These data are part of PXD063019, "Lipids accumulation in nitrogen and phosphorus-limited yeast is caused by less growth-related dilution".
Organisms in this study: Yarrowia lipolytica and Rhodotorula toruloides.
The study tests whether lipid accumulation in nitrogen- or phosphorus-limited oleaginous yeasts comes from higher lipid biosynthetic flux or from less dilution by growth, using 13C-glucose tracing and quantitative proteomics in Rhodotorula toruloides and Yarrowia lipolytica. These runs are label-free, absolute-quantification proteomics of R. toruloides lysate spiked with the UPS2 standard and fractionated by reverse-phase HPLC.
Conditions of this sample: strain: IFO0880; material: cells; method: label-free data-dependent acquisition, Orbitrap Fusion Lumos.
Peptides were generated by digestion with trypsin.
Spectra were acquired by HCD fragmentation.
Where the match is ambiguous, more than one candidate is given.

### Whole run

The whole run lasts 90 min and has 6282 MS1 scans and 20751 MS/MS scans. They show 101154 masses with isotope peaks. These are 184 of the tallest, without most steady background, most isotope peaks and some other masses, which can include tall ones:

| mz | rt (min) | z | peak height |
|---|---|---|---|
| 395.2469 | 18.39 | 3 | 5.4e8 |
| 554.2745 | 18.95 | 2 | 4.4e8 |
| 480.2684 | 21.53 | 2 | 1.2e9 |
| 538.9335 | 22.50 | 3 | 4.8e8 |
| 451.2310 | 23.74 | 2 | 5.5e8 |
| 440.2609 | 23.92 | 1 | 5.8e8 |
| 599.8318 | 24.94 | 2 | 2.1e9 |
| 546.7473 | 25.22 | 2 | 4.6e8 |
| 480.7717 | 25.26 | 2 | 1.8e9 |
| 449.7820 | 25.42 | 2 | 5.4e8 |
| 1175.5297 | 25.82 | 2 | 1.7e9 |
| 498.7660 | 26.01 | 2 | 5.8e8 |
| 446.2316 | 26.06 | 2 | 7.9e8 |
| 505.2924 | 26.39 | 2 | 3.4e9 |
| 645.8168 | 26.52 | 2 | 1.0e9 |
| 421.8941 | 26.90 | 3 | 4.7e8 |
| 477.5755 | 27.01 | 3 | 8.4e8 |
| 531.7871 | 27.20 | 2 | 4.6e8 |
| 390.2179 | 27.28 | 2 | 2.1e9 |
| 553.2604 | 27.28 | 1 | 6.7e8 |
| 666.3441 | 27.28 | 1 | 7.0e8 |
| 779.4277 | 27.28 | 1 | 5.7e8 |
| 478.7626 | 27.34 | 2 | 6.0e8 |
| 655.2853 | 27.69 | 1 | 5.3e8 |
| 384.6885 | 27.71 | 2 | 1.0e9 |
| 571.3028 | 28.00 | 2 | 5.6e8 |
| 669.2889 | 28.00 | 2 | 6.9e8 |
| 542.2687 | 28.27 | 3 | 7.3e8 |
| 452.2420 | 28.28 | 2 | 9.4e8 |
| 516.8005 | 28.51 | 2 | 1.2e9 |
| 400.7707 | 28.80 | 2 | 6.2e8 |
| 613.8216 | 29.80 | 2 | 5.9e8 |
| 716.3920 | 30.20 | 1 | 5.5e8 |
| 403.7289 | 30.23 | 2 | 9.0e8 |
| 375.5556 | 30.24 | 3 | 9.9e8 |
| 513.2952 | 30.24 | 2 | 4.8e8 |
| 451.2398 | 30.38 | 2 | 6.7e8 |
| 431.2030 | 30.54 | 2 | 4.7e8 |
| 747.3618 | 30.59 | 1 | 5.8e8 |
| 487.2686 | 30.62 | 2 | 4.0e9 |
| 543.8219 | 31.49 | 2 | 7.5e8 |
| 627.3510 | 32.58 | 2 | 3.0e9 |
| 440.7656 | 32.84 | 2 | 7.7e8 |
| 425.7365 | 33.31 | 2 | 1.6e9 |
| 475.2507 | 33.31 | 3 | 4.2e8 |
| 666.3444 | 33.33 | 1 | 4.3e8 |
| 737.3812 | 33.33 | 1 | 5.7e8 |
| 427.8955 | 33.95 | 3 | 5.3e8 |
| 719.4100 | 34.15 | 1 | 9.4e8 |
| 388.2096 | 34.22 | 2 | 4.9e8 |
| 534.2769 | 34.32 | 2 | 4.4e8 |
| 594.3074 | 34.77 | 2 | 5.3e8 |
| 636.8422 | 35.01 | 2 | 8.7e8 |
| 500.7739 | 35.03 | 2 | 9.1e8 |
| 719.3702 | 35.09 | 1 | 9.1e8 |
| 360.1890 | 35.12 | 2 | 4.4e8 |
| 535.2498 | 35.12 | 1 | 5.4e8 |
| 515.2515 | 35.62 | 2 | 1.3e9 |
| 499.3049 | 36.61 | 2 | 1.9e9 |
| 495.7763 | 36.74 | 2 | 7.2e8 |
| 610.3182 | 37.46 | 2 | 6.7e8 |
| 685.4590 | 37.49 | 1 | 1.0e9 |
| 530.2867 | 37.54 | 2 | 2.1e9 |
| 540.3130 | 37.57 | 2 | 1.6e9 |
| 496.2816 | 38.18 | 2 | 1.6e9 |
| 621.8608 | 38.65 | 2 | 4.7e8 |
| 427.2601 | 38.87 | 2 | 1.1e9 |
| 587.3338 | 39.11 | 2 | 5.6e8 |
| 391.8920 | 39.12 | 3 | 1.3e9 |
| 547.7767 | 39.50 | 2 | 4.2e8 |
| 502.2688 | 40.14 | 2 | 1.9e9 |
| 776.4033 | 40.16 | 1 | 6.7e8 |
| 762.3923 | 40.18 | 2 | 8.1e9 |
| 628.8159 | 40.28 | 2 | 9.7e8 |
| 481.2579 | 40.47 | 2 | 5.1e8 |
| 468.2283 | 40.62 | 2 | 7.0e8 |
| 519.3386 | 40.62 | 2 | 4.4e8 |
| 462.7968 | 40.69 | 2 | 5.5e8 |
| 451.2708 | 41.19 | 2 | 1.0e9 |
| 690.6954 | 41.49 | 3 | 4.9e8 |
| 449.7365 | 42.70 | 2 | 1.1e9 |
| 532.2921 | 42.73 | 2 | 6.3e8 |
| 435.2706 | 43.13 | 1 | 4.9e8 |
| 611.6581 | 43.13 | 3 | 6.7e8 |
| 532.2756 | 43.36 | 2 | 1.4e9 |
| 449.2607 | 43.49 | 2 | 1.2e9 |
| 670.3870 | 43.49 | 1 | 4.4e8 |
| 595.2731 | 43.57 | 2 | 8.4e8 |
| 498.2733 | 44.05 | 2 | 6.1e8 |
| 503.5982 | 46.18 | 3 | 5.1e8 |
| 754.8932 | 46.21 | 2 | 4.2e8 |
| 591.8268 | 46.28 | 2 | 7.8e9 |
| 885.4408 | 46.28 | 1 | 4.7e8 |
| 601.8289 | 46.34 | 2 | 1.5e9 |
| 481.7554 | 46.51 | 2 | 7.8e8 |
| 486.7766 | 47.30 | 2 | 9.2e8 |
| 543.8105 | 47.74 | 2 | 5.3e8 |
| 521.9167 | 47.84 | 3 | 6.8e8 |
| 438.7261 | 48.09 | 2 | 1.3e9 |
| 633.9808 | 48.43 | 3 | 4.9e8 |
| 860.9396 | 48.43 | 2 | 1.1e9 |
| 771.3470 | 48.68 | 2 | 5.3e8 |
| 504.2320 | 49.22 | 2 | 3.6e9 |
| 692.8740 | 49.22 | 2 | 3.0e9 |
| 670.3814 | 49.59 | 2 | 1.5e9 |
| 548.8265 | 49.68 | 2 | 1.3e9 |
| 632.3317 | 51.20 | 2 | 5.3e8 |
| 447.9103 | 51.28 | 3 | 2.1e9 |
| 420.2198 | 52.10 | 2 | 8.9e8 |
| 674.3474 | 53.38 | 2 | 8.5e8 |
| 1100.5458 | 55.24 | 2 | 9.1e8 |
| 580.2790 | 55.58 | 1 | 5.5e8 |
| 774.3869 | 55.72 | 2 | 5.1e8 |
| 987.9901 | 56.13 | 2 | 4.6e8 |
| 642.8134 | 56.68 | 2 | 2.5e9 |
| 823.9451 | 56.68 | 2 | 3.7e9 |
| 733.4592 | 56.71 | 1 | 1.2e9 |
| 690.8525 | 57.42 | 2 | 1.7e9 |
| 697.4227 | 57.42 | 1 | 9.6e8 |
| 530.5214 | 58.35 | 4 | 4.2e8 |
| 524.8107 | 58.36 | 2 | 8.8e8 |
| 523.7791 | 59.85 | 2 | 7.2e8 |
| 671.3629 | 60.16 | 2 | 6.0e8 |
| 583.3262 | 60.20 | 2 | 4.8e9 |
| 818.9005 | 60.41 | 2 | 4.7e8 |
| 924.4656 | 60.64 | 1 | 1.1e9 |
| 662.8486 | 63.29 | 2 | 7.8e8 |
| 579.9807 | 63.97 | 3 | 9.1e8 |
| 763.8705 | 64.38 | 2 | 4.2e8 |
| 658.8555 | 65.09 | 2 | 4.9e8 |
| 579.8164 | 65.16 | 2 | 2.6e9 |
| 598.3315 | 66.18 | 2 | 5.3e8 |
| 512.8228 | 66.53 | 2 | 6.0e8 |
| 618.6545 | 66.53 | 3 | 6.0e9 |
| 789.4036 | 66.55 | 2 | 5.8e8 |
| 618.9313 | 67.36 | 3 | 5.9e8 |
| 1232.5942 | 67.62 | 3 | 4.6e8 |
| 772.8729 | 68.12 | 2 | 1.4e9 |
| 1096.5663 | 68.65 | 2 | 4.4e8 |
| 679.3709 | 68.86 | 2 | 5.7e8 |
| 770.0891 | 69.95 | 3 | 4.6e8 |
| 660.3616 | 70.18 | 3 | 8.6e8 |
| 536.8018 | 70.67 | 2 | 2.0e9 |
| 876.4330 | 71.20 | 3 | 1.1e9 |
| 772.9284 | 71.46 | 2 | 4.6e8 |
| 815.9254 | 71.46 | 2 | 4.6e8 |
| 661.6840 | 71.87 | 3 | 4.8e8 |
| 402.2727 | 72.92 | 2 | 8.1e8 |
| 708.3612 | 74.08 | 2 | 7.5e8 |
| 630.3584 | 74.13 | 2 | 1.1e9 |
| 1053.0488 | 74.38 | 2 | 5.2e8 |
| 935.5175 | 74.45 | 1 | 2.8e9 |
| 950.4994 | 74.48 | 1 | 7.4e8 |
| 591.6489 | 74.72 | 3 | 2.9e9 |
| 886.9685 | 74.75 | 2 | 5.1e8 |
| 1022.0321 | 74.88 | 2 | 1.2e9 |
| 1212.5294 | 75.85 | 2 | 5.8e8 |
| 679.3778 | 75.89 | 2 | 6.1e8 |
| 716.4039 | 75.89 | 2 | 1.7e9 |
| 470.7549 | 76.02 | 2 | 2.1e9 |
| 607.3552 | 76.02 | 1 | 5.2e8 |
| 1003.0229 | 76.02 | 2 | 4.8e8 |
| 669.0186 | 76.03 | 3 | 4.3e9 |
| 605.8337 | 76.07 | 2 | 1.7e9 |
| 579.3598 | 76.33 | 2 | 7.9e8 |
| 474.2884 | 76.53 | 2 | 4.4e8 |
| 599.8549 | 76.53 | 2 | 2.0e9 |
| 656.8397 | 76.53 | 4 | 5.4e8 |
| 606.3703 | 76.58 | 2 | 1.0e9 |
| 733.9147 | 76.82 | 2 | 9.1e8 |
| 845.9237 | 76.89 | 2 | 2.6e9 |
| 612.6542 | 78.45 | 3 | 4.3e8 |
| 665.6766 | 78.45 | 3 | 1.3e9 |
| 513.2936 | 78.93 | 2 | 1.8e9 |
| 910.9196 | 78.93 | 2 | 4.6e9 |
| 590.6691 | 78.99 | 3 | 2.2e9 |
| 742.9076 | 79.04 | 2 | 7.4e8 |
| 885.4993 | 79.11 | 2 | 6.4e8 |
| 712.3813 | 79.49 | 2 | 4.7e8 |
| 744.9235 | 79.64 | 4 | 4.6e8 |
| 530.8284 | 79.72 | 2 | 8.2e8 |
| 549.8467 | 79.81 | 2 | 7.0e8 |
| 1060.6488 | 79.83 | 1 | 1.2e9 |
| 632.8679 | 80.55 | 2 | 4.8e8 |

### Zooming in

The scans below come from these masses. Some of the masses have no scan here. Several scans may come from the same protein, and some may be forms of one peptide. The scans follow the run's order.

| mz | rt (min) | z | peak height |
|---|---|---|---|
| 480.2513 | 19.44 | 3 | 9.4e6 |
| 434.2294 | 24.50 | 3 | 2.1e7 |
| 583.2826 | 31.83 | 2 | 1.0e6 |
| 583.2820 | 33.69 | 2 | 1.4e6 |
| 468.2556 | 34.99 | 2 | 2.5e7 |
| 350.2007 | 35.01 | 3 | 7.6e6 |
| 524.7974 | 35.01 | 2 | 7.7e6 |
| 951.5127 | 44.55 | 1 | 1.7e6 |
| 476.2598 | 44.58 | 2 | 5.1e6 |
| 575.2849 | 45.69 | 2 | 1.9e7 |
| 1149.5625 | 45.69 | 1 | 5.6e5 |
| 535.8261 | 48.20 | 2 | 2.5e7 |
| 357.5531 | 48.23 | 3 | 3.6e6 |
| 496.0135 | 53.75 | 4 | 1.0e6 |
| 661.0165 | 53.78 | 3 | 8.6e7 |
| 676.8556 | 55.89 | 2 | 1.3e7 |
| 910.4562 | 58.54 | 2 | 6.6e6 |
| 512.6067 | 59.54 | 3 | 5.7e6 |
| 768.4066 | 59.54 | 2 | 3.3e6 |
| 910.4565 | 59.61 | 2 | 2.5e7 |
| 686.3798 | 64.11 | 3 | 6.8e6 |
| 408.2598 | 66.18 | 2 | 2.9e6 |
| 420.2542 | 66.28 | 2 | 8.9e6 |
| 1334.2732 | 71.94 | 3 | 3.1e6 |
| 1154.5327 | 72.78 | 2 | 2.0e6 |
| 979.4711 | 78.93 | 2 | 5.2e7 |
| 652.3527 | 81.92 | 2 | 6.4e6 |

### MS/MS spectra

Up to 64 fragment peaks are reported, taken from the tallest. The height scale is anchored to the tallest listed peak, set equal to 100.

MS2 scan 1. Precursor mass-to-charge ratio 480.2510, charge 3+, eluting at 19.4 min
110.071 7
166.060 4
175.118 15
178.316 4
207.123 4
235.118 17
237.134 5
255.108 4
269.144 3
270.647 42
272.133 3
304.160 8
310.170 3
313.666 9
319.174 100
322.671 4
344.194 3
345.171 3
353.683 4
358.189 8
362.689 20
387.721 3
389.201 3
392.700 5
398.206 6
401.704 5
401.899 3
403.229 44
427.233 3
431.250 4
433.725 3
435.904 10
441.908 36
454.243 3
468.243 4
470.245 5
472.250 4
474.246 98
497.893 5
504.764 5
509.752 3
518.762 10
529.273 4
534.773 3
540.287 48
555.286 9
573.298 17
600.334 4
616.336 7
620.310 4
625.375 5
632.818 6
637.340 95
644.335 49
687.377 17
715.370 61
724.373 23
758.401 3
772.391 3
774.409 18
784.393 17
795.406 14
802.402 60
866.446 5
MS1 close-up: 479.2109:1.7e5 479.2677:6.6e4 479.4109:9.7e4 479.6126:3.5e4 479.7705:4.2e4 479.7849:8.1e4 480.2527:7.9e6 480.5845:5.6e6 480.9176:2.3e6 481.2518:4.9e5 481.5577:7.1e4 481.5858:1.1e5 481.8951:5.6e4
Peptide candidates:
#1 DRVTTAASPHVER	0.99
From: RHTO0S06e07778g2_1 (RHTO0S_06e07778g, A0A061AW83)
Fragment annotation: y1 (175.118) | y2 (304.160) | y3 (403.229) | y4 (540.287) | y4++ (270.647) | y5 (637.340) | y5++ (319.174) | y6 (724.373) | y6++ (362.689) | y7 (795.406) | y7++ (398.206) | y8 (866.446) | y8++ (433.725) | y10++ (534.773) | y12+++ (441.908) | b2 (272.133) | b4 (472.250) | b5 (573.298) | b6 (644.335) | b6++ (322.671) | b7 (715.370) | b7++ (358.189) | b8 (802.402) | b8++ (401.704) | b10++ (518.762) | b12++ (632.818) | y5-NH3 (620.310) | y5-H2O++ (310.170) | y6-H2O++ (353.683) | y7-H2O++ (389.201) | b2-NH3 (255.108) | b4-H2O (454.243) | b5-H2O (555.286) | b6-H2O++ (313.666) | b8-H2O (784.393) | b8-H2O++ (392.700) | b10-H2O++ (509.752) | a6 (616.336) | a7 (687.377) | a8 (774.409) | prec-H2O+++ (474.246) | internal PH-CO (207.123) | internal PH (235.118) | internal HV (237.134) | H immonium (110.071)

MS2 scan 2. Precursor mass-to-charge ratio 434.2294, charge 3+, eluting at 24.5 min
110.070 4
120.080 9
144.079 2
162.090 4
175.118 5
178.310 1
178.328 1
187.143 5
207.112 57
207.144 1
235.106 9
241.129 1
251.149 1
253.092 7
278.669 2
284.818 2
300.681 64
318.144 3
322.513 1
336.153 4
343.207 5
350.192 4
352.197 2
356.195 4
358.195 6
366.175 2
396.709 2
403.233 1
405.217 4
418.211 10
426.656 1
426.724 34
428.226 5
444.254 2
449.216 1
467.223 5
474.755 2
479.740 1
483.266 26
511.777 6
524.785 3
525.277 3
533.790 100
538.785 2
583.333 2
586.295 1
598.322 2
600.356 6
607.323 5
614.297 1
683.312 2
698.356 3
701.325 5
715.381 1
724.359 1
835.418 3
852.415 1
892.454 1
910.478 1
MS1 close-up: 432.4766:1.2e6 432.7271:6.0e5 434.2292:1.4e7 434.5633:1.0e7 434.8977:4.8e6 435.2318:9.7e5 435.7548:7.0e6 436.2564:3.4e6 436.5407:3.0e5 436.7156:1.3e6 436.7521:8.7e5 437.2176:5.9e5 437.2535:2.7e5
Peptide candidates:
#1 SFTIHDTRPAR	0.99
From: Vacuolar protein sorting-associated protein (AAT19DRAFT_12350, A0A2T0AFZ5)
Fragment annotation: y1 (175.118) | y3 (343.207) | y5 (600.356) | y5++ (300.681) | y6 (715.381) | y6++ (358.195) | y7++ (426.724) | y8++ (483.266) | y8+++ (322.513) | y9++ (533.790) | y9+++ (356.195) | y10++ (607.323) | y10+++ (405.217) | b2 (235.106) | b3 (336.153) | b5 (586.295) | b6 (701.325) | b8++ (479.740) | y5-NH3 (583.333) | y6-NH3 (698.356) | y7-NH3 (835.418) | y7-NH3++ (418.211) | y8-NH3++ (474.755) | y9-H2O++ (524.785) | y9-NH3++ (525.277) | y10-H2O++ (598.322) | b3-H2O (318.144) | b6-H2O (683.312) | a2 (207.112) | prec-H2O+++ (428.226) | internal IH (251.149) | internal HD (253.092) | internal TIH (352.197) | internal IHD (366.175) | internal TIHD (467.223) | H immonium (110.070) | F immonium (120.080)

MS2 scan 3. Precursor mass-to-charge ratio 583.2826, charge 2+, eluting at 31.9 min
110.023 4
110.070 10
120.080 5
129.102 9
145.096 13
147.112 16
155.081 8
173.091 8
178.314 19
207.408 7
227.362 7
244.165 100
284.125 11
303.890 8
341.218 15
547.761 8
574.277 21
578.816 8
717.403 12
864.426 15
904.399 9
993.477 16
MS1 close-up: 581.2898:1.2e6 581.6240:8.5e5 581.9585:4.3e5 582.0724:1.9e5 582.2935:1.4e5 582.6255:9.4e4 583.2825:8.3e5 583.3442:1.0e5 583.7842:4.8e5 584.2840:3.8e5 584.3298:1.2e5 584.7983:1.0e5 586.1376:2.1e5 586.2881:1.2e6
Peptide candidates:
#1 ATEM[Oxidation]QTMIPK	0.60
#2 ATEMQTM[Oxidation]IPK	0.35
These differ only in where the modification sits.
From: Vacuolar protein sorting-associated protein (AAT19DRAFT_12350, A0A2T0AFZ5)
Fragment annotation under the best match: y1 (147.112) | y2 (244.165) | y7 (864.426) | y8 (993.477) | y9++ (547.761) | b2 (173.091) | y1-H2O (129.102) | b2-H2O (155.081) | b3-H2O (284.125) | a2 (145.096) | prec-H2O++ (574.277)

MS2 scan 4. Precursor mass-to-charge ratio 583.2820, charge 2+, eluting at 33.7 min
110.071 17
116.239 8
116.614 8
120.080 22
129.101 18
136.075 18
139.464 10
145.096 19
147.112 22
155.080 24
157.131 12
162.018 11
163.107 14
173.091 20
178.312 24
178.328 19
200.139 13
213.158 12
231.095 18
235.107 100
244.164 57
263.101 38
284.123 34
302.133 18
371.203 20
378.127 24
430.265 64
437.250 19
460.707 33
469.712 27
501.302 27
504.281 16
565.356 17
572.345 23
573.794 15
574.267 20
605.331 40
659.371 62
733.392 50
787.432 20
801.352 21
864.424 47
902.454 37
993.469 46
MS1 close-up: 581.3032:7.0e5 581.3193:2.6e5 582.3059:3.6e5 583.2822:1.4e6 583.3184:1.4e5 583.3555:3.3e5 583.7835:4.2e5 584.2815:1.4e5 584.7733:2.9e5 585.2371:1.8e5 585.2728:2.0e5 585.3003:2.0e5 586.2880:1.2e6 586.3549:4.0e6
Peptide candidates:
#1 ATEMQTM[Oxidation]IPK	0.99
From: Vacuolar protein sorting-associated protein (AAT19DRAFT_12350, A0A2T0AFZ5)
Fragment annotation: y1 (147.112) | y2 (244.164) | y4 (504.281) | y5 (605.331) | y6 (733.392) | y7 (864.424) | y8 (993.469) | b2 (173.091) | b3 (302.133) | y1-H2O (129.101) | b2-H2O (155.080) | b3-H2O (284.123) | a2 (145.096)

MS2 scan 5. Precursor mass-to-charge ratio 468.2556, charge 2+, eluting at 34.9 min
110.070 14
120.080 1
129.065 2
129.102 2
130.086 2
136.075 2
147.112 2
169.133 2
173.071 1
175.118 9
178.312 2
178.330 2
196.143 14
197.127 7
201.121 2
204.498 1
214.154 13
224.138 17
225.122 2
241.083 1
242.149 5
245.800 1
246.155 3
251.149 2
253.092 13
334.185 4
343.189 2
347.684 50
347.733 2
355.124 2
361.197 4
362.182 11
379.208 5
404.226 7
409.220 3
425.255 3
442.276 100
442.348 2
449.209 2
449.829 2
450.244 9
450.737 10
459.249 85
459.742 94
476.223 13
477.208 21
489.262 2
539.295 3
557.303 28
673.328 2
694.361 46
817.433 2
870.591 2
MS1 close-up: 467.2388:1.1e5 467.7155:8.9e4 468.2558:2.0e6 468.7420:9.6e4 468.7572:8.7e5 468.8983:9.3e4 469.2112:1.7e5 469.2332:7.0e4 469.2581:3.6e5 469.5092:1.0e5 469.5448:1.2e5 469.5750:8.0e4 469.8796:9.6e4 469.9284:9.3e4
Peptide candidates:
#1 QLHDPVAR	0.99
From: DNA-directed RNA polymerases I, II, and III subunit RPABC1 (RHTO0S_10e04126g, A0A061BDI0)
Fragment annotation: y1 (175.118) | y2 (246.155) | y4 (442.276) | y5 (557.303) | y6 (694.361) | y6++ (347.684) | y7++ (404.226) | b2 (242.149) | b3 (379.208) | y5-H2O (539.295) | b2-H2O (224.138) | b2-NH3 (225.122) | b3-H2O (361.197) | b3-NH3 (362.182) | b4-H2O (476.223) | b4-NH3 (477.208) | b6-NH3 (673.328) | a2 (214.154) | prec-H2O++ (459.249) | prec-NH3++ (459.742) | internal PV-CO (169.133) | internal PV (197.127) | internal LH (251.149) | internal HD (253.092) | H immonium (110.070)

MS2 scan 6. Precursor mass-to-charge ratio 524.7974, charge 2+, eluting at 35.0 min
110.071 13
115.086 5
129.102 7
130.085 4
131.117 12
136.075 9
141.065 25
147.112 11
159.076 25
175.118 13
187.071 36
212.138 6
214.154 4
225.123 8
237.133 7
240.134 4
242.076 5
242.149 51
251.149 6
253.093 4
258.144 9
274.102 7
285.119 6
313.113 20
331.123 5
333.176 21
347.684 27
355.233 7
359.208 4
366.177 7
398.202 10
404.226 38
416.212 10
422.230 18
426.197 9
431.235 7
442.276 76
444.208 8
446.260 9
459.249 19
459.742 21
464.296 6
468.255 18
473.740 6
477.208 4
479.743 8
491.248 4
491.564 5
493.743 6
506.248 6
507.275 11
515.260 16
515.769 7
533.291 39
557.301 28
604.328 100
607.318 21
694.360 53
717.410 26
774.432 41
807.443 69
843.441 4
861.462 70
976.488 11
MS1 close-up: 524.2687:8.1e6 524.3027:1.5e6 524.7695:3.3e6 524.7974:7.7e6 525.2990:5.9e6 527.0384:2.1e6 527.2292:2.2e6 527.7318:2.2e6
Compared with scan 5, this peptide measures about 113.08 Da heavier. The two peak together, so the shorter may have broken off the longer in the ion source. The peaks in common include that scan's y1, y4, y5, y6, y6++ and y7++. Moved by the same mass: scan 5's b2 to 355.233 (b3 here).
Peptide candidates:
#1 IQLHDPVAR	0.99
From: DNA-directed RNA polymerases I, II, and III subunit RPABC1 (RHTO0S_10e04126g, A0A061BDI0)
Fragment annotation: y1 (175.118) | y4 (442.276) | y5 (557.301) | y6 (694.360) | y6++ (347.684) | y7 (807.443) | y7++ (404.226) | y8++ (468.255) | b2 (242.149) | b3 (355.233) | b5 (607.318) | y8-H2O++ (459.249) | y8-NH3++ (459.742) | b2-NH3 (225.123) | a2 (214.154) | internal LH (251.149) | internal HD (253.093) | internal LHD (366.177) | H immonium (110.071)
Looks chimeric with: ADSGLASIGEK (2+, m/z 524.27): y1 (147.112) | b2 (187.071) | b3 (274.102) | b4 (331.123) | y3 (333.176) | b5 (444.208) | y4 (446.260) | y5 (533.291) | y6 (604.328) | y7 (717.410) | y8 (774.432) | y9 (861.462) | y10 (976.488)

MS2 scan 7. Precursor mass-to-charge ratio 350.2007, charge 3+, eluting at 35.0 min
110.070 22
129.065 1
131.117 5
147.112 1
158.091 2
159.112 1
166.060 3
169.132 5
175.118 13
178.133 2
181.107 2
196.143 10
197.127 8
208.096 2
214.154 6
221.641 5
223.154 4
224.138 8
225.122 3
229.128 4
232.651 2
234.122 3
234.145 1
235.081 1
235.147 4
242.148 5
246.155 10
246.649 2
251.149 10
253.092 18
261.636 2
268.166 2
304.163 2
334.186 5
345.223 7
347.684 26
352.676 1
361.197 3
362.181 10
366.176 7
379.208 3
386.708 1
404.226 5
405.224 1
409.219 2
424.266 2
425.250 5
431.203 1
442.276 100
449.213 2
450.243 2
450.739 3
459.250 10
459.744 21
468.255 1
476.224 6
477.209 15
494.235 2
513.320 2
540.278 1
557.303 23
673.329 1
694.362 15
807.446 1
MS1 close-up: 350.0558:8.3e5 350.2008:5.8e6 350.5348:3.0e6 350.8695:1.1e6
Same neutral mass as scan 6, at another charge and at about the same time. Recurring here: scan 6's y1, y4, y5, y6, y6++, y7, y7++ and y8++.
Peptide candidates:
#1 IQLHDPVAR	0.99
From: DNA-directed RNA polymerases I, II, and III subunit RPABC1 (RHTO0S_10e04126g, A0A061BDI0)
Fragment annotation: y1 (175.118) | y2 (246.155) | y3 (345.223) | y4 (442.276) | y4++ (221.641) | y5 (557.303) | y6 (694.362) | y6++ (347.684) | y7 (807.446) | y7++ (404.226) | y8++ (468.255) | b2 (242.148) | b4++ (246.649) | b5++ (304.163) | y1-NH3 (158.091) | y2-NH3 (229.128) | y4-H2O (424.266) | y4-NH3 (425.250) | y5-NH3 (540.278) | y8-H2O++ (459.250) | y8-NH3++ (459.744) | b2-H2O (224.138) | b2-NH3 (225.122) | a2 (214.154) | internal PV-CO (169.132) | internal PV (197.127) | internal LH-CO (223.154) | internal LH (251.149) | internal HD (253.092) | internal PVA (268.166) | internal LHD (366.176) | internal QLH (379.208) | internal HDPV (449.213) | internal QLHD (494.235) | H immonium (110.070)

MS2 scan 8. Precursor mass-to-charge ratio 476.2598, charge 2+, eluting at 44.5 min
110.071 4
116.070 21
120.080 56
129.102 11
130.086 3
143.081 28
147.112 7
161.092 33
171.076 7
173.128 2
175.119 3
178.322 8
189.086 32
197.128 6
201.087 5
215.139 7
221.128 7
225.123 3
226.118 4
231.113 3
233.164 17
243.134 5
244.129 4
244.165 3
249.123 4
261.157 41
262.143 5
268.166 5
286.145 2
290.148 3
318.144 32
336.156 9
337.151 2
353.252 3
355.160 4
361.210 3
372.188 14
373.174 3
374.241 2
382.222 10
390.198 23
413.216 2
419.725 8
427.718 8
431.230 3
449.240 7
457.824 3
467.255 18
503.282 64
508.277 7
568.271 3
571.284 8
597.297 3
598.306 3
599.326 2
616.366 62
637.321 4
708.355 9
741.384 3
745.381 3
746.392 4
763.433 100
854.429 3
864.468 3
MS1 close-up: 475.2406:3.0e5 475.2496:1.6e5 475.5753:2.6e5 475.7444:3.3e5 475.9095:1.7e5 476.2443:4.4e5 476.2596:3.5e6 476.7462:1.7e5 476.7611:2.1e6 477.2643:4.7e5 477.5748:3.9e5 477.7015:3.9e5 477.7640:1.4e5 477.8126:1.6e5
Peptide candidates:
#1 STFLIENK	0.99
From: Vacuolar protein sorting-associated protein (AAT19DRAFT_12350, A0A2T0AFZ5)
Fragment annotation: y1 (147.112) | y2 (261.157) | y3 (390.198) | y4 (503.282) | y5 (616.366) | y6 (763.433) | y6++ (382.222) | b2 (189.086) | b3 (336.156) | b4 (449.240) | y1-H2O (129.102) | y1-NH3 (130.086) | y2-NH3 (244.129) | y3-H2O (372.188) | y3-NH3 (373.174) | b2-H2O (171.076) | b3-H2O (318.144) | b4-H2O (431.230) | a2 (161.092) | prec-H2O++ (467.255) | internal IE-CO (215.139) | internal TF-CO (221.128) | internal IE-H2O (225.123) | internal TF-H2O (231.113) | internal IE (243.134) | internal TF (249.123) | internal FLI (374.241) | F immonium (120.080)

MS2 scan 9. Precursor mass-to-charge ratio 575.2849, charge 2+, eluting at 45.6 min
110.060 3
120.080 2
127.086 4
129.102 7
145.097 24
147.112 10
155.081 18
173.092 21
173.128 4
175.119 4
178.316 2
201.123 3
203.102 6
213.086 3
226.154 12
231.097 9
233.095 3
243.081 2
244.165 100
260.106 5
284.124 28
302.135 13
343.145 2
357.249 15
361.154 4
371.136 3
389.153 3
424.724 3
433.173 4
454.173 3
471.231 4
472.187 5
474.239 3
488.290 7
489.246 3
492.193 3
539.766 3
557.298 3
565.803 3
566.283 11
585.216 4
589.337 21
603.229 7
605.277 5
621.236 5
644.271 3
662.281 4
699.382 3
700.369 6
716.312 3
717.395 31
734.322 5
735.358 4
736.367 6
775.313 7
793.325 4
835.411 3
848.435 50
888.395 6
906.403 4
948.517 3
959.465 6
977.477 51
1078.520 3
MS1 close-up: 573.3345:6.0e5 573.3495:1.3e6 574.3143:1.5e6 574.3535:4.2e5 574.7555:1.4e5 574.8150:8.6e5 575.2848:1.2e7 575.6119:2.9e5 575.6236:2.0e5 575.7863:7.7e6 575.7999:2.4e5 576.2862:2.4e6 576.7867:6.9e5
Relative to scan 4, the neutral mass is about 15.99 Da lighter. Recurring here: that scan's b2, b3, y1 and y2. Shifted by that mass: scan 4's y4 to 488.290, y5 to 589.337, y6 to 717.395, y7 to 848.435, y8 to 977.477.
Peptide candidates:
#1 ATEMQTMIPK	0.99
From: Vacuolar protein sorting-associated protein (AAT19DRAFT_12350, A0A2T0AFZ5)
Fragment annotation: y1 (147.112) | y2 (244.165) | y3 (357.249) | y4 (488.290) | y5 (589.337) | y6 (717.395) | y7 (848.435) | y7++ (424.724) | y8 (977.477) | y8++ (489.246) | y9 (1078.520) | y9++ (539.766) | b2 (173.092) | b3 (302.135) | b4 (433.173) | b6 (662.281) | b7 (793.325) | b8 (906.403) | y1-H2O (129.102) | y2-H2O (226.154) | y6-H2O (699.382) | y6-NH3 (700.369) | y8-H2O (959.465) | b2-H2O (155.081) | b3-H2O (284.124) | b6-H2O (644.271) | b7-H2O (775.313) | b8-H2O (888.395) | a2 (145.097) | prec-H2O++ (566.283) | internal TE-CO (203.102) | internal TE-H2O (213.086) | internal TE (231.097) | internal TM (233.095) | internal MQ (260.106) | internal MQT-H2O (343.145) | internal MQT (361.154) | internal QTMI (474.239) | internal MQTM (492.193)

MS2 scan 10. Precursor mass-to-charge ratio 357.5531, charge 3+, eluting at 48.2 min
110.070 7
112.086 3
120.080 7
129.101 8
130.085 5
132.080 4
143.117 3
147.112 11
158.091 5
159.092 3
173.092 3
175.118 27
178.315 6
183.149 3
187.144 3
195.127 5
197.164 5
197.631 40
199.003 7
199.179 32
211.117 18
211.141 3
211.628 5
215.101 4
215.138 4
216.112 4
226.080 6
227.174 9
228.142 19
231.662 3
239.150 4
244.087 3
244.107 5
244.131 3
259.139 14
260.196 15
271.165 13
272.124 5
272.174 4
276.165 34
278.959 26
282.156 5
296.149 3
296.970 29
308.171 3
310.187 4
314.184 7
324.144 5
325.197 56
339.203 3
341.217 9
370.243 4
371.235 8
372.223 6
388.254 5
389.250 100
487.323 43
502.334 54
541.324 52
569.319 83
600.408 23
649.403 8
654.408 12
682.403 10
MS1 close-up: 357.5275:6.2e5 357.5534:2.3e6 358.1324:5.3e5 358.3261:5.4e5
Peptide candidates:
#1 ARPPFILTR	0.99
From: acetylornithine transaminase (AAT19DRAFT_14878, A0A2T0A927)
Fragment annotation: y1 (175.118) | y2 (276.165) | y3 (389.250) | y3++ (195.127) | y4 (502.334) | y5 (649.403) | b2 (228.142) | b3 (325.197) | b4++ (211.628) | b5 (569.319) | b6 (682.403) | y1-NH3 (158.091) | y2-NH3 (259.139) | y3-H2O (371.235) | y3-NH3 (372.223) | b2-NH3 (211.117) | b3-NH3 (308.171) | a5 (541.324) | a6 (654.408) | internal LT-CO (187.144) | internal IL-CO (199.179) | internal LT (215.138) | internal IL (227.174) | R-NH3 immonium (112.086) | F immonium (120.080)

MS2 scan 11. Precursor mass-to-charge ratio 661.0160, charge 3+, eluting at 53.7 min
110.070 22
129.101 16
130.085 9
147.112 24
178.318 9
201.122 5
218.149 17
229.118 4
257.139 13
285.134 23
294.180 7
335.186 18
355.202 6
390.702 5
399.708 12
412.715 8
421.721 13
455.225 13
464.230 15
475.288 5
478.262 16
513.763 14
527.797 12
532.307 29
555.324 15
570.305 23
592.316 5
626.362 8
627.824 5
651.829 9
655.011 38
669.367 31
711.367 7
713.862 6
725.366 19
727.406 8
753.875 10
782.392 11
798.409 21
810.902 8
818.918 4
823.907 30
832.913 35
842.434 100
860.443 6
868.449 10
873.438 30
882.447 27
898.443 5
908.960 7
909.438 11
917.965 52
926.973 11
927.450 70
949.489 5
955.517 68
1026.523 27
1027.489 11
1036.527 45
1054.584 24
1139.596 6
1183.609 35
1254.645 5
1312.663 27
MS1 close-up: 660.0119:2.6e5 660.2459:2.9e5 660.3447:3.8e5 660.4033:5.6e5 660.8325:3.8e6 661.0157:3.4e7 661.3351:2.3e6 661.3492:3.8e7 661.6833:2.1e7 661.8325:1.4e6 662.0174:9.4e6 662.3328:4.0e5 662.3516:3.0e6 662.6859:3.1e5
Peptide candidates:
#1 RLGLDATDLVEEHGGTVAK	0.99
From: Major facilitator superfamily domain-containing protein (AAT19DRAFT_11249, A0A2S9ZXL2)
Fragment annotation: y1 (147.112) | y2 (218.149) | y5 (475.288) | y6 (532.307) | y7 (669.367) | y7++ (335.186) | y8 (798.409) | y8++ (399.708) | y9 (927.450) | y9++ (464.230) | y10 (1026.523) | y10++ (513.763) | y11 (1139.596) | y11++ (570.305) | y12++ (627.824) | y14++ (713.862) | b5 (555.324) | b6 (626.362) | b7 (727.406) | b8 (842.434) | b8++ (421.721) | b9 (955.517) | b9++ (478.262) | b10 (1054.584) | b10++ (527.797) | b11++ (592.316) | b12 (1312.663) | b13++ (725.366) | b14++ (753.875) | b15++ (782.392) | b16++ (832.913) | b17++ (882.447) | b18++ (917.965) | y1-H2O (129.101) | y1-NH3 (130.085) | y2-NH3 (201.122) | y8-H2O++ (390.702) | y9-H2O (909.438) | y9-H2O++ (455.225) | y16-H2O++ (818.918) | b7-H2O++ (355.202) | b8-H2O++ (412.715) | b16-H2O++ (823.907) | b17-H2O++ (873.438) | b18-H2O++ (908.960) | prec-H2O+++ (655.011) | internal LD (229.118) | H immonium (110.070)

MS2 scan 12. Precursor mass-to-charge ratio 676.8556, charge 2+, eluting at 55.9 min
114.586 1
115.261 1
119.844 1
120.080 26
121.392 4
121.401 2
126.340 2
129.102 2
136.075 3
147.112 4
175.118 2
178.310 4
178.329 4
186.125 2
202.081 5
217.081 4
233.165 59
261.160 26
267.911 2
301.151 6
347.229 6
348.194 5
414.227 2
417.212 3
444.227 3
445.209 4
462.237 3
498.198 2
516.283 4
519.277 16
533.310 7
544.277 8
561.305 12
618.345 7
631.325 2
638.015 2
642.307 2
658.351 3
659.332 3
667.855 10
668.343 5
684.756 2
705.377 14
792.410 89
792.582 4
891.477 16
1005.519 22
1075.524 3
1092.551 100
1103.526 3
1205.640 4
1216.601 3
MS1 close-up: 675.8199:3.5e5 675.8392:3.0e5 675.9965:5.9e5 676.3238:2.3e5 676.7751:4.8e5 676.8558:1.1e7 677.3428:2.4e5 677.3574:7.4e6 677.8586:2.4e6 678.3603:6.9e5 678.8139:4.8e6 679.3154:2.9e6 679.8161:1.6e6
Peptide candidates:
#1 FLSNVSSVGDSLK	0.99
From: acetylornithine transaminase (AAT19DRAFT_14878, A0A2T0A927)
Fragment annotation: y1 (147.112) | y3 (347.229) | y5 (519.277) | y6 (618.345) | y7 (705.377) | y8 (792.410) | y9 (891.477) | y10 (1005.519) | y11 (1092.551) | y12 (1205.640) | b2 (261.160) | b3 (348.194) | b4 (462.237) | b5 (561.305) | y1-H2O (129.102) | b4-H2O (444.227) | b4-NH3 (445.209) | b5-NH3 (544.277) | a2 (233.165) | a5 (533.310) | prec-H2O++ (667.855) | prec-NH3++ (668.343) | internal SN (202.081) | internal SNV (301.151) | F immonium (120.080)

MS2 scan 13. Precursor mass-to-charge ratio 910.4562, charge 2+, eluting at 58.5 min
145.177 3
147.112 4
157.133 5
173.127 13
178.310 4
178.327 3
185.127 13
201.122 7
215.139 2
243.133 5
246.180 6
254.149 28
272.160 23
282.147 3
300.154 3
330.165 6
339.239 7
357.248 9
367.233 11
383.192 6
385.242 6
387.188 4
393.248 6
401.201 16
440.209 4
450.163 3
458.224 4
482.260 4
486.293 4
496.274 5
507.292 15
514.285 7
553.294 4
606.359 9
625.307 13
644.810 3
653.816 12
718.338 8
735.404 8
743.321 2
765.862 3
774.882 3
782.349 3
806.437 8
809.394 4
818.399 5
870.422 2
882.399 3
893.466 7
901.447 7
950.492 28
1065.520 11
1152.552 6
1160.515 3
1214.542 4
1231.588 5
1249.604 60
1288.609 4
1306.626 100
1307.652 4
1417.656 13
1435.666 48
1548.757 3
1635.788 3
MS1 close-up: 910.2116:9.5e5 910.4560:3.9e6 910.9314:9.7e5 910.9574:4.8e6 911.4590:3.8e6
Peptide candidates:
#1 IASIEGPSN[Deamidated]GSAEVNFVK	0.99
From: RHTO0S06e07778g2_1 (RHTO0S_06e07778g, A0A061AW83)
Fragment annotation: y1 (147.112) | y2 (246.180) | y3 (393.248) | y4 (507.292) | y5 (606.359) | y6 (735.404) | y7 (806.437) | y8 (893.466) | y9 (950.492) | y10 (1065.520) | y11 (1152.552) | y12 (1249.604) | y12++ (625.307) | y13 (1306.626) | y13++ (653.816) | y14 (1435.666) | y14++ (718.338) | y15 (1548.757) | y15++ (774.882) | y16 (1635.788) | y16++ (818.399) | b2 (185.127) | b3 (272.160) | b4 (385.242) | b5 (514.285) | b9 (870.422) | b13 (1214.542) | y12-H2O (1231.588) | y13-H2O (1288.609) | y13-H2O++ (644.810) | y14-H2O (1417.656) | y15-H2O++ (765.862) | y16-H2O++ (809.394) | b3-H2O (254.149) | b4-H2O (367.233) | b5-H2O (496.274) | b6-H2O (553.294) | a2 (157.133) | a4 (357.248) | a5 (486.293) | prec-H2O++ (901.447) | internal SI-CO (173.127) | internal SI (201.122) | internal IE-CO (215.139) | internal IE (243.133) | internal IEG-H2O (282.147) | internal IEG (300.154) | internal SIE (330.165) | internal SIEG (387.188) | internal ASIE (401.201)

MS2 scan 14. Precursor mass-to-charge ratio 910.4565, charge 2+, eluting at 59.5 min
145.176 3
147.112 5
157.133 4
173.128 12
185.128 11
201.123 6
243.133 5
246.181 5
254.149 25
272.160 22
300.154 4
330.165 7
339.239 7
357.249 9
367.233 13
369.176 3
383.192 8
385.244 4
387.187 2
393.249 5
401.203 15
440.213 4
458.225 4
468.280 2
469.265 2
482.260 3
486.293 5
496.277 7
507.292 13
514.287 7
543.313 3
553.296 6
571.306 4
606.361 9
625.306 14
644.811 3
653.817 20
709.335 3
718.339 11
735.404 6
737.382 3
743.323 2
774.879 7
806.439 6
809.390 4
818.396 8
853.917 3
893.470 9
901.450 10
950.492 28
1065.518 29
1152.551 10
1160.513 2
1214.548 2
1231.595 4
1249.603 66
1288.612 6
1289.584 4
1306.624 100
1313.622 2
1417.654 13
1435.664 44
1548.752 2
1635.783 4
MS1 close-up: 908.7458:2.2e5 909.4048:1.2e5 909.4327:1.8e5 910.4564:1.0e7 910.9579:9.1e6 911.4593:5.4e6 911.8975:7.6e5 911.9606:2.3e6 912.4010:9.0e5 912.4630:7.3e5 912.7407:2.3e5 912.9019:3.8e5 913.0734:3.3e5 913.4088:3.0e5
Same precursor as scan 13. Shared peaks include that scan's y13, y13++, y14, y14++, y15, y15++, y16 and y16++.
Peptide candidates:
#1 IASIEGPSN[Deamidated]GSAEVNFVK	0.99
From: RHTO0S06e07778g2_1 (RHTO0S_06e07778g, A0A061AW83)
Fragment annotation: y1 (147.112) | y2 (246.181) | y3 (393.249) | y4 (507.292) | y5 (606.361) | y6 (735.404) | y7 (806.439) | y8 (893.470) | y9 (950.492) | y10 (1065.518) | y11 (1152.551) | y12 (1249.603) | y12++ (625.306) | y13 (1306.624) | y13++ (653.817) | y14 (1435.664) | y14++ (718.339) | y15 (1548.752) | y15++ (774.879) | y16 (1635.783) | y16++ (818.396) | y17++ (853.917) | b2 (185.128) | b3 (272.160) | b4 (385.244) | b5 (514.287) | b6 (571.306) | b13 (1214.548) | b14 (1313.622) | y12-H2O (1231.595) | y13-H2O (1288.612) | y13-H2O++ (644.811) | y14-H2O (1417.654) | y14-H2O++ (709.335) | y16-H2O++ (809.390) | b3-H2O (254.149) | b4-H2O (367.233) | b5-H2O (496.277) | b6-H2O (553.296) | b8-H2O (737.382) | a2 (157.133) | a4 (357.249) | a5 (486.293) | a6 (543.313) | prec-H2O++ (901.450) | internal SI-CO (173.128) | internal SI (201.123) | internal IE (243.133) | internal IEG (300.154) | internal SIE (330.165) | internal SIEG (387.187) | internal ASIE (401.203)

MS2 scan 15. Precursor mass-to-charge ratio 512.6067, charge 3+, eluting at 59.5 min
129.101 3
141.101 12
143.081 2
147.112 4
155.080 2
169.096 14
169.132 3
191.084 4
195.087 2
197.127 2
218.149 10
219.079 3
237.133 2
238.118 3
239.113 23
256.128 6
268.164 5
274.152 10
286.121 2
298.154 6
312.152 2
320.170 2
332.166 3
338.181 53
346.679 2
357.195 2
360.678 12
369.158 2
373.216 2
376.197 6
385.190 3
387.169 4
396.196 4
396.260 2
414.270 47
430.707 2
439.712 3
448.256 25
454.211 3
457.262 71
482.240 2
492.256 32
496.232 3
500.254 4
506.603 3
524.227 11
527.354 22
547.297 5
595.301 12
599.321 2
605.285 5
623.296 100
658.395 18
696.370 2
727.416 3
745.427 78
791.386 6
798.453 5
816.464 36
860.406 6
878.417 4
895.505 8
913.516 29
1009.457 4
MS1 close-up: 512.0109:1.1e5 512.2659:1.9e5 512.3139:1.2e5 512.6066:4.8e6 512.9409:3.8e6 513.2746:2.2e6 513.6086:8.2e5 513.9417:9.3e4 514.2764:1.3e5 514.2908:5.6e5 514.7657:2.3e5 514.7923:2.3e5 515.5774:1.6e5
Peptide candidates:
#1 THVPGMPASMLPVAK	0.99
From: BY PROTMAP: gi|342321617|gb|EGU13550.1| Proteophosphoglycan ppg4 [Rhodotorula glutinis ATCC 204091] (FGENESH: predicted gene_8.97, A0A0K3CMJ6)
Fragment annotation: y1 (147.112) | y2 (218.149) | y4 (414.270) | y5 (527.354) | y6 (658.395) | y7 (745.427) | y7++ (373.216) | y8 (816.464) | y9 (913.516) | y9++ (457.262) | b2 (239.113) | b3 (338.181) | b5 (492.256) | b6 (623.296) | b6++ (312.152) | b7++ (360.678) | b8 (791.386) | b8++ (396.196) | b9 (878.417) | b9++ (439.712) | b10 (1009.457) | y1-H2O (129.101) | y4-H2O (396.260) | y7-H2O (727.416) | y8-H2O (798.453) | y9-H2O (895.505) | y9-H2O++ (448.256) | b3-H2O (320.170) | b6-H2O (605.285) | b9-H2O (860.406) | b9-H2O++ (430.707) | b10-H2O++ (496.232) | a6 (595.301) | prec-H2O+++ (506.603) | internal PA-CO (141.101) | internal PG (155.080) | internal PA (169.096) | internal VP-CO (169.132) | internal SM-CO (191.084) | internal VP (197.127) | internal SM (219.079) | internal HV (237.133) | internal PAS-H2O (238.118) | internal PAS (256.128) | internal PVA (268.164) | internal PGM (286.121) | internal SML (332.166) | internal VPGM (385.190) | internal MPAS (387.169) | internal PGMPA (454.211) | internal PASML (500.254)

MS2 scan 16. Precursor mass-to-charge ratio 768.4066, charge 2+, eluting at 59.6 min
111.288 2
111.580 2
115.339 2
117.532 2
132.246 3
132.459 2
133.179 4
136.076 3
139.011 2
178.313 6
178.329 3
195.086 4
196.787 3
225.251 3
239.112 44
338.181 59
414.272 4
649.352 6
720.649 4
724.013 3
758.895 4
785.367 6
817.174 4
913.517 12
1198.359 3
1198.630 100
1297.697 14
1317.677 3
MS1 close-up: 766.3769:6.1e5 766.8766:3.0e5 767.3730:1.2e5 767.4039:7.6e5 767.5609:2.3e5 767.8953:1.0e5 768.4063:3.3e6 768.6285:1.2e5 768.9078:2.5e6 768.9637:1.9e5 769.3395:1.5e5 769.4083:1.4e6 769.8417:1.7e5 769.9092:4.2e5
The same neutral mass as scan 15, at another charge and at about the same time. Shared peaks include scan 15's b2, b3, y4 and y9.
Peptide candidates:
#1 THVPGMPASMLPVAK	0.90
From: BY PROTMAP: gi|342321617|gb|EGU13550.1| Proteophosphoglycan ppg4 [Rhodotorula glutinis ATCC 204091] (FGENESH: predicted gene_8.97, A0A0K3CMJ6)
Fragment annotation: y4 (414.272) | y9 (913.517) | y12 (1198.630) | y13 (1297.697) | y13++ (649.352) | b2 (239.112) | b3 (338.181)

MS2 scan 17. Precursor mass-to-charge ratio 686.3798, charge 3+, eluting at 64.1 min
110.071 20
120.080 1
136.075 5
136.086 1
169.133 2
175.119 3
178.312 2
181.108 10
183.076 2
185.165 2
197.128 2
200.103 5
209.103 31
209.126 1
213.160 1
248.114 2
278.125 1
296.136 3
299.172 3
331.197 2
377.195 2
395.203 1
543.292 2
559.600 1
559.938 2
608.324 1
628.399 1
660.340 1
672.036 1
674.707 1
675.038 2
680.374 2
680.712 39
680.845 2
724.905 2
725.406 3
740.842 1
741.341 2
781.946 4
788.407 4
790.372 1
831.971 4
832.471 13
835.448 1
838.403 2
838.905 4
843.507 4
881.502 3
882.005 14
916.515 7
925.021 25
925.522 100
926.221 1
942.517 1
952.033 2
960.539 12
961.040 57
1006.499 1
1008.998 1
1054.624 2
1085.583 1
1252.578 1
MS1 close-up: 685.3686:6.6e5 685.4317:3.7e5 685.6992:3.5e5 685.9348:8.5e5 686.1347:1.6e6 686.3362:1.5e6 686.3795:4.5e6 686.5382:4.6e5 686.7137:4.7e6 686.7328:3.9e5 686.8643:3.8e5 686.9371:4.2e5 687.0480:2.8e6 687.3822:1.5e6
Peptide candidates:
#1 HASVTLNTYARPPFILTR	0.90
From: acetylornithine transaminase (AAT19DRAFT_14878, A0A2T0A927)
Fragment annotation: y1 (175.119) | y7 (843.507) | y12++ (724.905) | y14++ (831.971) | y15++ (881.502) | y16++ (925.021) | y17++ (960.539) | b2 (209.103) | b3 (296.136) | b4 (395.203) | y16-NH3++ (916.515) | y17-NH3++ (952.033) | b3-H2O (278.125) | b4-H2O (377.195) | a2 (181.108) | prec-H2O+++ (680.374) | prec-NH3+++ (680.712) | H immonium (110.071) | F immonium (120.080) | Y immonium (136.075) | y12++ 13C (725.406)

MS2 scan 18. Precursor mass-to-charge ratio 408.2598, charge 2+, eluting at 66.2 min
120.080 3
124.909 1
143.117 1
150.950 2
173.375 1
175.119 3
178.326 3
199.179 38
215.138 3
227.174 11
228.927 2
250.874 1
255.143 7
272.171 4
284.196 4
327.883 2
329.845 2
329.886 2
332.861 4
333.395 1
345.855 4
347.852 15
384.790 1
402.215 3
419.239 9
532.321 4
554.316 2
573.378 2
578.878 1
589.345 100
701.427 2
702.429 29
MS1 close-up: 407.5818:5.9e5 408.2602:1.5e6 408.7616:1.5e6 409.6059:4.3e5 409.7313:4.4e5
Peptide candidates:
#1 ILGIFPR	0.75
#2 ILGLFPR	0.10
#3 LIGLFPR	0.10
The I/L forms fit the peaks equally well.
From: Calcium-transporting ATPase (RHTO0S_04e05534g, A0A061AQS3)
Fragment annotation under the best match: y1 (175.119) | y2 (272.171) | y3 (419.239) | y4 (532.321) | y5 (589.345) | y6 (702.429) | b2 (227.174) | b3 (284.196) | y2-NH3 (255.143) | y3-NH3 (402.215) | a2 (199.179) | F immonium (120.080)

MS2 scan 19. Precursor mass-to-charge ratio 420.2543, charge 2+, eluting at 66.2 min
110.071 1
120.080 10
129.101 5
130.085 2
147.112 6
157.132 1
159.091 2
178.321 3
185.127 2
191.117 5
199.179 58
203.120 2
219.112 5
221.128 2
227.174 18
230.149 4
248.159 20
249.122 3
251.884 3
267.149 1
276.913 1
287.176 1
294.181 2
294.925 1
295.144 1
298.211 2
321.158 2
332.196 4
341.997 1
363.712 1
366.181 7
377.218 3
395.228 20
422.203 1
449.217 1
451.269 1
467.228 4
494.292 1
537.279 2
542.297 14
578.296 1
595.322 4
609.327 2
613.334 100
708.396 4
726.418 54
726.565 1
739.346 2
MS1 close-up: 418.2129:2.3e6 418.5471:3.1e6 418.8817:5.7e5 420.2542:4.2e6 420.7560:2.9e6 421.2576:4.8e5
Peptide candidates:
#1 ILAFFTK	0.95
From: Vacuolar protein sorting-associated protein (AAT19DRAFT_12350, A0A2T0AFZ5)
Fragment annotation: y1 (147.112) | y2 (248.159) | y3 (395.228) | y4 (542.297) | y5 (613.334) | y6 (726.418) | y6++ (363.712) | b2 (227.174) | b3 (298.211) | y1-H2O (129.101) | y1-NH3 (130.085) | y2-H2O (230.149) | y3-H2O (377.218) | y5-H2O (595.322) | y6-H2O (708.396) | a2 (199.179) | internal LA-CO (157.132) | internal LA (185.127) | internal AF-CO (191.117) | internal AF (219.112) | internal FT-CO (221.128) | internal FT (249.122) | internal FF-CO (267.149) | internal FF (295.144) | internal LAF (332.196) | internal AFF (366.181) | internal AFFT (467.228) | F immonium (120.080)

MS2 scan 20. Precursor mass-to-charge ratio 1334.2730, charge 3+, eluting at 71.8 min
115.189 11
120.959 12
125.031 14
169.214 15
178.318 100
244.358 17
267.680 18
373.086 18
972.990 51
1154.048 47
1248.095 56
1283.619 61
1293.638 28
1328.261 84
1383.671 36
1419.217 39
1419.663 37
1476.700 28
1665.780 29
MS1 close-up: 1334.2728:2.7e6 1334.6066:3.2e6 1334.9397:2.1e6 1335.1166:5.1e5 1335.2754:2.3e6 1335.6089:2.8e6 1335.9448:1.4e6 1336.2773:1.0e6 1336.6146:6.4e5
Peptide candidates:
#1 QGWWNDDFDASIASTSSSTPAEEPKPEEAGPAAVEPAR	0.60
From: BY PROTMAP: gi|342321617|gb|EGU13550.1| Proteophosphoglycan ppg4 [Rhodotorula glutinis ATCC 204091] (FGENESH: predicted gene_8.97, A0A0K3CMJ6), if the peptide is right
Fragment annotation: y13 (1293.638) | y19++ (972.990) | y23++ (1154.048) | y25++ (1248.095) | y26++ (1283.619) | y28++ (1383.671) | y29++ (1419.217) | y30++ (1476.700) | prec-H2O+++ (1328.261)

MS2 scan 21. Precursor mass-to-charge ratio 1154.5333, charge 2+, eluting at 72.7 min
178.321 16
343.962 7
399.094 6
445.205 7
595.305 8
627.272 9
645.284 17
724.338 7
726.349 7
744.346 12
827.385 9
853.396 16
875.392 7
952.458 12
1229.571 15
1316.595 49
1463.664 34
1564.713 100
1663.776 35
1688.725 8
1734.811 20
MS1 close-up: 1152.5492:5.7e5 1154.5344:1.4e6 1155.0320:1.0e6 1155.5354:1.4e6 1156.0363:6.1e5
Peptide candidates:
#1 AEGSTQAVTFSNYVEEDSVFK	0.99
From: Vacuolar protein sorting-associated protein (AAT19DRAFT_12350, A0A2T0AFZ5)
Fragment annotation: y5 (595.305) | y7 (853.396) | y8 (952.458) | y10 (1229.571) | y11 (1316.595) | y12 (1463.664) | y13 (1564.713) | y14 (1663.776) | y15 (1734.811) | b7 (645.284) | b8 (744.346) | b7-H2O (627.272) | b9-H2O (827.385)

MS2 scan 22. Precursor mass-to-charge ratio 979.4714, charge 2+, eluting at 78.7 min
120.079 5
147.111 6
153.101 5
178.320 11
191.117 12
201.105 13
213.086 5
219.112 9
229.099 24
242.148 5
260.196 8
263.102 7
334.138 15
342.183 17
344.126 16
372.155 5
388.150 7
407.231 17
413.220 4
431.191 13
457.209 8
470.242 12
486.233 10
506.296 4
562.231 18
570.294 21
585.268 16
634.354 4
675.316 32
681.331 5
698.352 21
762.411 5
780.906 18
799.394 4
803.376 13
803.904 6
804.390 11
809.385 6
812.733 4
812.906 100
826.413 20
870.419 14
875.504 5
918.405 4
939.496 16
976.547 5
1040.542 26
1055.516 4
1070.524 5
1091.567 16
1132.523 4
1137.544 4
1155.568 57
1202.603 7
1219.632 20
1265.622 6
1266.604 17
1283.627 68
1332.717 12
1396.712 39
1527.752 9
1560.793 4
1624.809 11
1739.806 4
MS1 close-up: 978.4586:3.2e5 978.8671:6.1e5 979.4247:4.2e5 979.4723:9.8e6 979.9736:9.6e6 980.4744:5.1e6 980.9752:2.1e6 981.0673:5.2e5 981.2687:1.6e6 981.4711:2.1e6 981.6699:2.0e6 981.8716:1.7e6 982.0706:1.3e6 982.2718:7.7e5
Peptide candidates:
#1 AFDPMLQDTLQQYM[Oxidation]IK	0.99
From: Glutathione reductase (AAT19DRAFT_15482, A0A2T0A7E1)
Fragment annotation: y1 (147.111) | y2 (260.196) | y3 (407.231) | y4 (570.294) | y5 (698.352) | y6 (826.413) | y7 (939.496) | y8 (1040.542) | y9 (1155.568) | y10 (1283.627) | y11 (1396.712) | y12 (1527.752) | y13 (1624.809) | y13++ (812.906) | y14++ (870.419) | b2 (219.112) | b3 (334.138) | b4 (431.191) | b5 (562.231) | b6 (675.316) | b7 (803.376) | b8 (918.405) | b10 (1132.523) | y4-CH4SO (506.296) | y5-CH4SO (634.354) | y5-NH3 (681.331) | y6-CH4SO (762.411) | y6-NH3 (809.385) | y8-CH4SO (976.547) | y9-CH4SO (1091.567) | y10-CH4SO (1219.632) | y10-H2O (1265.622) | y10-NH3 (1266.604) | y11-CH4SO (1332.717) | y13-CH4SO++ (780.906) | y13-H2O++ (803.904) | y13-NH3++ (804.390) | b2-H2O (201.105) | a2 (191.117) | internal DP (213.086) | internal PM (229.099) | internal LQ (242.148) | internal FD (263.102) | internal PML (342.183) | internal DPM (344.126) | internal DPML (457.209) | internal PMLQ (470.242) | internal PMLQD (585.268) | F immonium (120.079)

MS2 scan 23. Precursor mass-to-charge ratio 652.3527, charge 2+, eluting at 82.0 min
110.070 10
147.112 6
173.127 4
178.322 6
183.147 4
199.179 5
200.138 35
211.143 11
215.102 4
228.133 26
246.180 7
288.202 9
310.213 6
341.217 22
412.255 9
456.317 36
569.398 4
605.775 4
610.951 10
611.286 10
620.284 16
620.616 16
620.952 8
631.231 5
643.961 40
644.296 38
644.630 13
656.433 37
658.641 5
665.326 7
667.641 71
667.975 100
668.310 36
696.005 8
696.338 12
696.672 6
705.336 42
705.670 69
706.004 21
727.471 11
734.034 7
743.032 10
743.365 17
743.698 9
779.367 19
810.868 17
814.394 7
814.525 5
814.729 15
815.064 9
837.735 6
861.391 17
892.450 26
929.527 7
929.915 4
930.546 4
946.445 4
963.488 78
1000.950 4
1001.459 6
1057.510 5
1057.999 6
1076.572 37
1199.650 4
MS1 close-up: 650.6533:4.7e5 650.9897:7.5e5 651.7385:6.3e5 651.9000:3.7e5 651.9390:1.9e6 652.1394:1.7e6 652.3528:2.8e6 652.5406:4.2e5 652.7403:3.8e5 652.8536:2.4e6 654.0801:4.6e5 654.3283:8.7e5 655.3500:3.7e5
Peptide candidates:
#1 NLIALNFDDLR	0.99
From: Vacuolar protein sorting-associated protein (AAT19DRAFT_12350, A0A2T0AFZ5)
Fragment annotation: y2 (288.202) | y5 (665.326) | y6 (779.367) | y7 (892.450) | y8 (963.488) | y9 (1076.572) | b2 (228.133) | b3 (341.217) | b4 (412.255) | a2 (200.138)

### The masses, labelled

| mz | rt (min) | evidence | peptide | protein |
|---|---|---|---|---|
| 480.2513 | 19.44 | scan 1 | DRVTTAASPHVER | RHTO0S06e07778g2_1 (A0A061AW83) |
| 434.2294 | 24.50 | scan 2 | SFTIHDTRPAR | Vacuolar protein sorting-associated protein (A0A2T0AFZ5) |
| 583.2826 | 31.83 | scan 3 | ATEM[Oxidation]QTMIPK (site uncertain) | Vacuolar protein sorting-associated protein (A0A2T0AFZ5) |
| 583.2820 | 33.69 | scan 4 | ATEMQTM[Oxidation]IPK | Vacuolar protein sorting-associated protein (A0A2T0AFZ5) |
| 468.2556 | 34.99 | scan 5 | QLHDPVAR | DNA-directed RNA polymerases I, II, and III subunit RPABC1 (A0A061BDI0) |
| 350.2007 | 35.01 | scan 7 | IQLHDPVAR | DNA-directed RNA polymerases I, II, and III subunit RPABC1 (A0A061BDI0) |
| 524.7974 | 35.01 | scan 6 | IQLHDPVAR | DNA-directed RNA polymerases I, II, and III subunit RPABC1 (A0A061BDI0) |
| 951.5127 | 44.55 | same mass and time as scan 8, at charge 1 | STFLIENK | Vacuolar protein sorting-associated protein (A0A2T0AFZ5) |
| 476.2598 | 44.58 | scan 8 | STFLIENK | Vacuolar protein sorting-associated protein (A0A2T0AFZ5) |
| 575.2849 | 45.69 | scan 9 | ATEMQTMIPK | Vacuolar protein sorting-associated protein (A0A2T0AFZ5) |
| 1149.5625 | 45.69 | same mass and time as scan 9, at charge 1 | ATEMQTMIPK | Vacuolar protein sorting-associated protein (A0A2T0AFZ5) |
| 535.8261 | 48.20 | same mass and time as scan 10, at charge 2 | ARPPFILTR | acetylornithine transaminase (A0A2T0A927) |
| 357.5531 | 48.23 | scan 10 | ARPPFILTR | acetylornithine transaminase (A0A2T0A927) |
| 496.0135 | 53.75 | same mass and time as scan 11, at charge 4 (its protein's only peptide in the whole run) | RLGLDATDLVEEHGGTVAK | Major facilitator superfamily domain-containing protein (A0A2S9ZXL2) (rests on one peptide) |
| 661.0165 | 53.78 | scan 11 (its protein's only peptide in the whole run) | RLGLDATDLVEEHGGTVAK | Major facilitator superfamily domain-containing protein (A0A2S9ZXL2) (rests on one peptide) |
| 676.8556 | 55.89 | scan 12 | FLSNVSSVGDSLK | acetylornithine transaminase (A0A2T0A927) |
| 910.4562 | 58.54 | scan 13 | IASIEGPSN[Deamidated]GSAEVNFVK | RHTO0S06e07778g2_1 (A0A061AW83) |
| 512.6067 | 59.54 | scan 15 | THVPGMPASMLPVAK | BY PROTMAP: gi|342321617|gb|EGU13550.1| Proteophosphoglycan ppg4 [Rhodotorula glutinis ATCC 204091] (A0A0K3CMJ6) |
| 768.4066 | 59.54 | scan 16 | THVPGMPASMLPVAK | BY PROTMAP: gi|342321617|gb|EGU13550.1| Proteophosphoglycan ppg4 [Rhodotorula glutinis ATCC 204091] (A0A0K3CMJ6) |
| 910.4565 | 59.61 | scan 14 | IASIEGPSN[Deamidated]GSAEVNFVK | RHTO0S06e07778g2_1 (A0A061AW83) |
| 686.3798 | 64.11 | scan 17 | HASVTLNTYARPPFILTR | acetylornithine transaminase (A0A2T0A927) |
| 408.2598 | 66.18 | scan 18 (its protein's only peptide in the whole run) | ILGIFPR (I or L uncertain) | Calcium-transporting ATPase (A0A061AQS3) (rests on one peptide) |
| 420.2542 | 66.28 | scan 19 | ILAFFTK | Vacuolar protein sorting-associated protein (A0A2T0AFZ5) |
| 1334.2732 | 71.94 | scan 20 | QGWWNDDFDASIASTSSSTPAEEPKPEEAGPAAVEPAR (uncertain) | BY PROTMAP: gi|342321617|gb|EGU13550.1| Proteophosphoglycan ppg4 [Rhodotorula glutinis ATCC 204091] (A0A0K3CMJ6), if the peptide is right |
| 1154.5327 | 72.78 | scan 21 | AEGSTQAVTFSNYVEEDSVFK | Vacuolar protein sorting-associated protein (A0A2T0AFZ5) |
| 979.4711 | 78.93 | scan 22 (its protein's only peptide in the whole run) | AFDPMLQDTLQQYM[Oxidation]IK | Glutathione reductase (A0A2T0A7E1) (rests on one peptide) |
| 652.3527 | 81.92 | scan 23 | NLIALNFDDLR | Vacuolar protein sorting-associated protein (A0A2T0AFZ5) |

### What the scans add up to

- Scans 1, 13 and 14: 2 peptides of RHTO0S06e07778g2_1 (RHTO0S_06e07778g, A0A061AW83). These scans cover residues 37-54 and 156-168 of its 293 residues.
- Scans 2, 3, 4, 8, 9, 19, 21 and 23: 6 peptides of Vacuolar protein sorting-associated protein (AAT19DRAFT_12350, A0A2T0AFZ5). These scans cover residues 514-524, 1238-1244, 1263-1272, 1535-1545, 2056-2063 and 2595-2615 of its 3211 residues.
- Scans 5, 6 and 7: 2 peptides of DNA-directed RNA polymerases I, II, and III subunit RPABC1 (RHTO0S_10e04126g, A0A061BDI0). These scans cover residues 173-181 of its 210 residues.
- Scans 10, 12 and 17: 3 peptides of acetylornithine transaminase (AAT19DRAFT_14878, A0A2T0A927). These scans cover residues 65-82 and 397-409 of its 500 residues.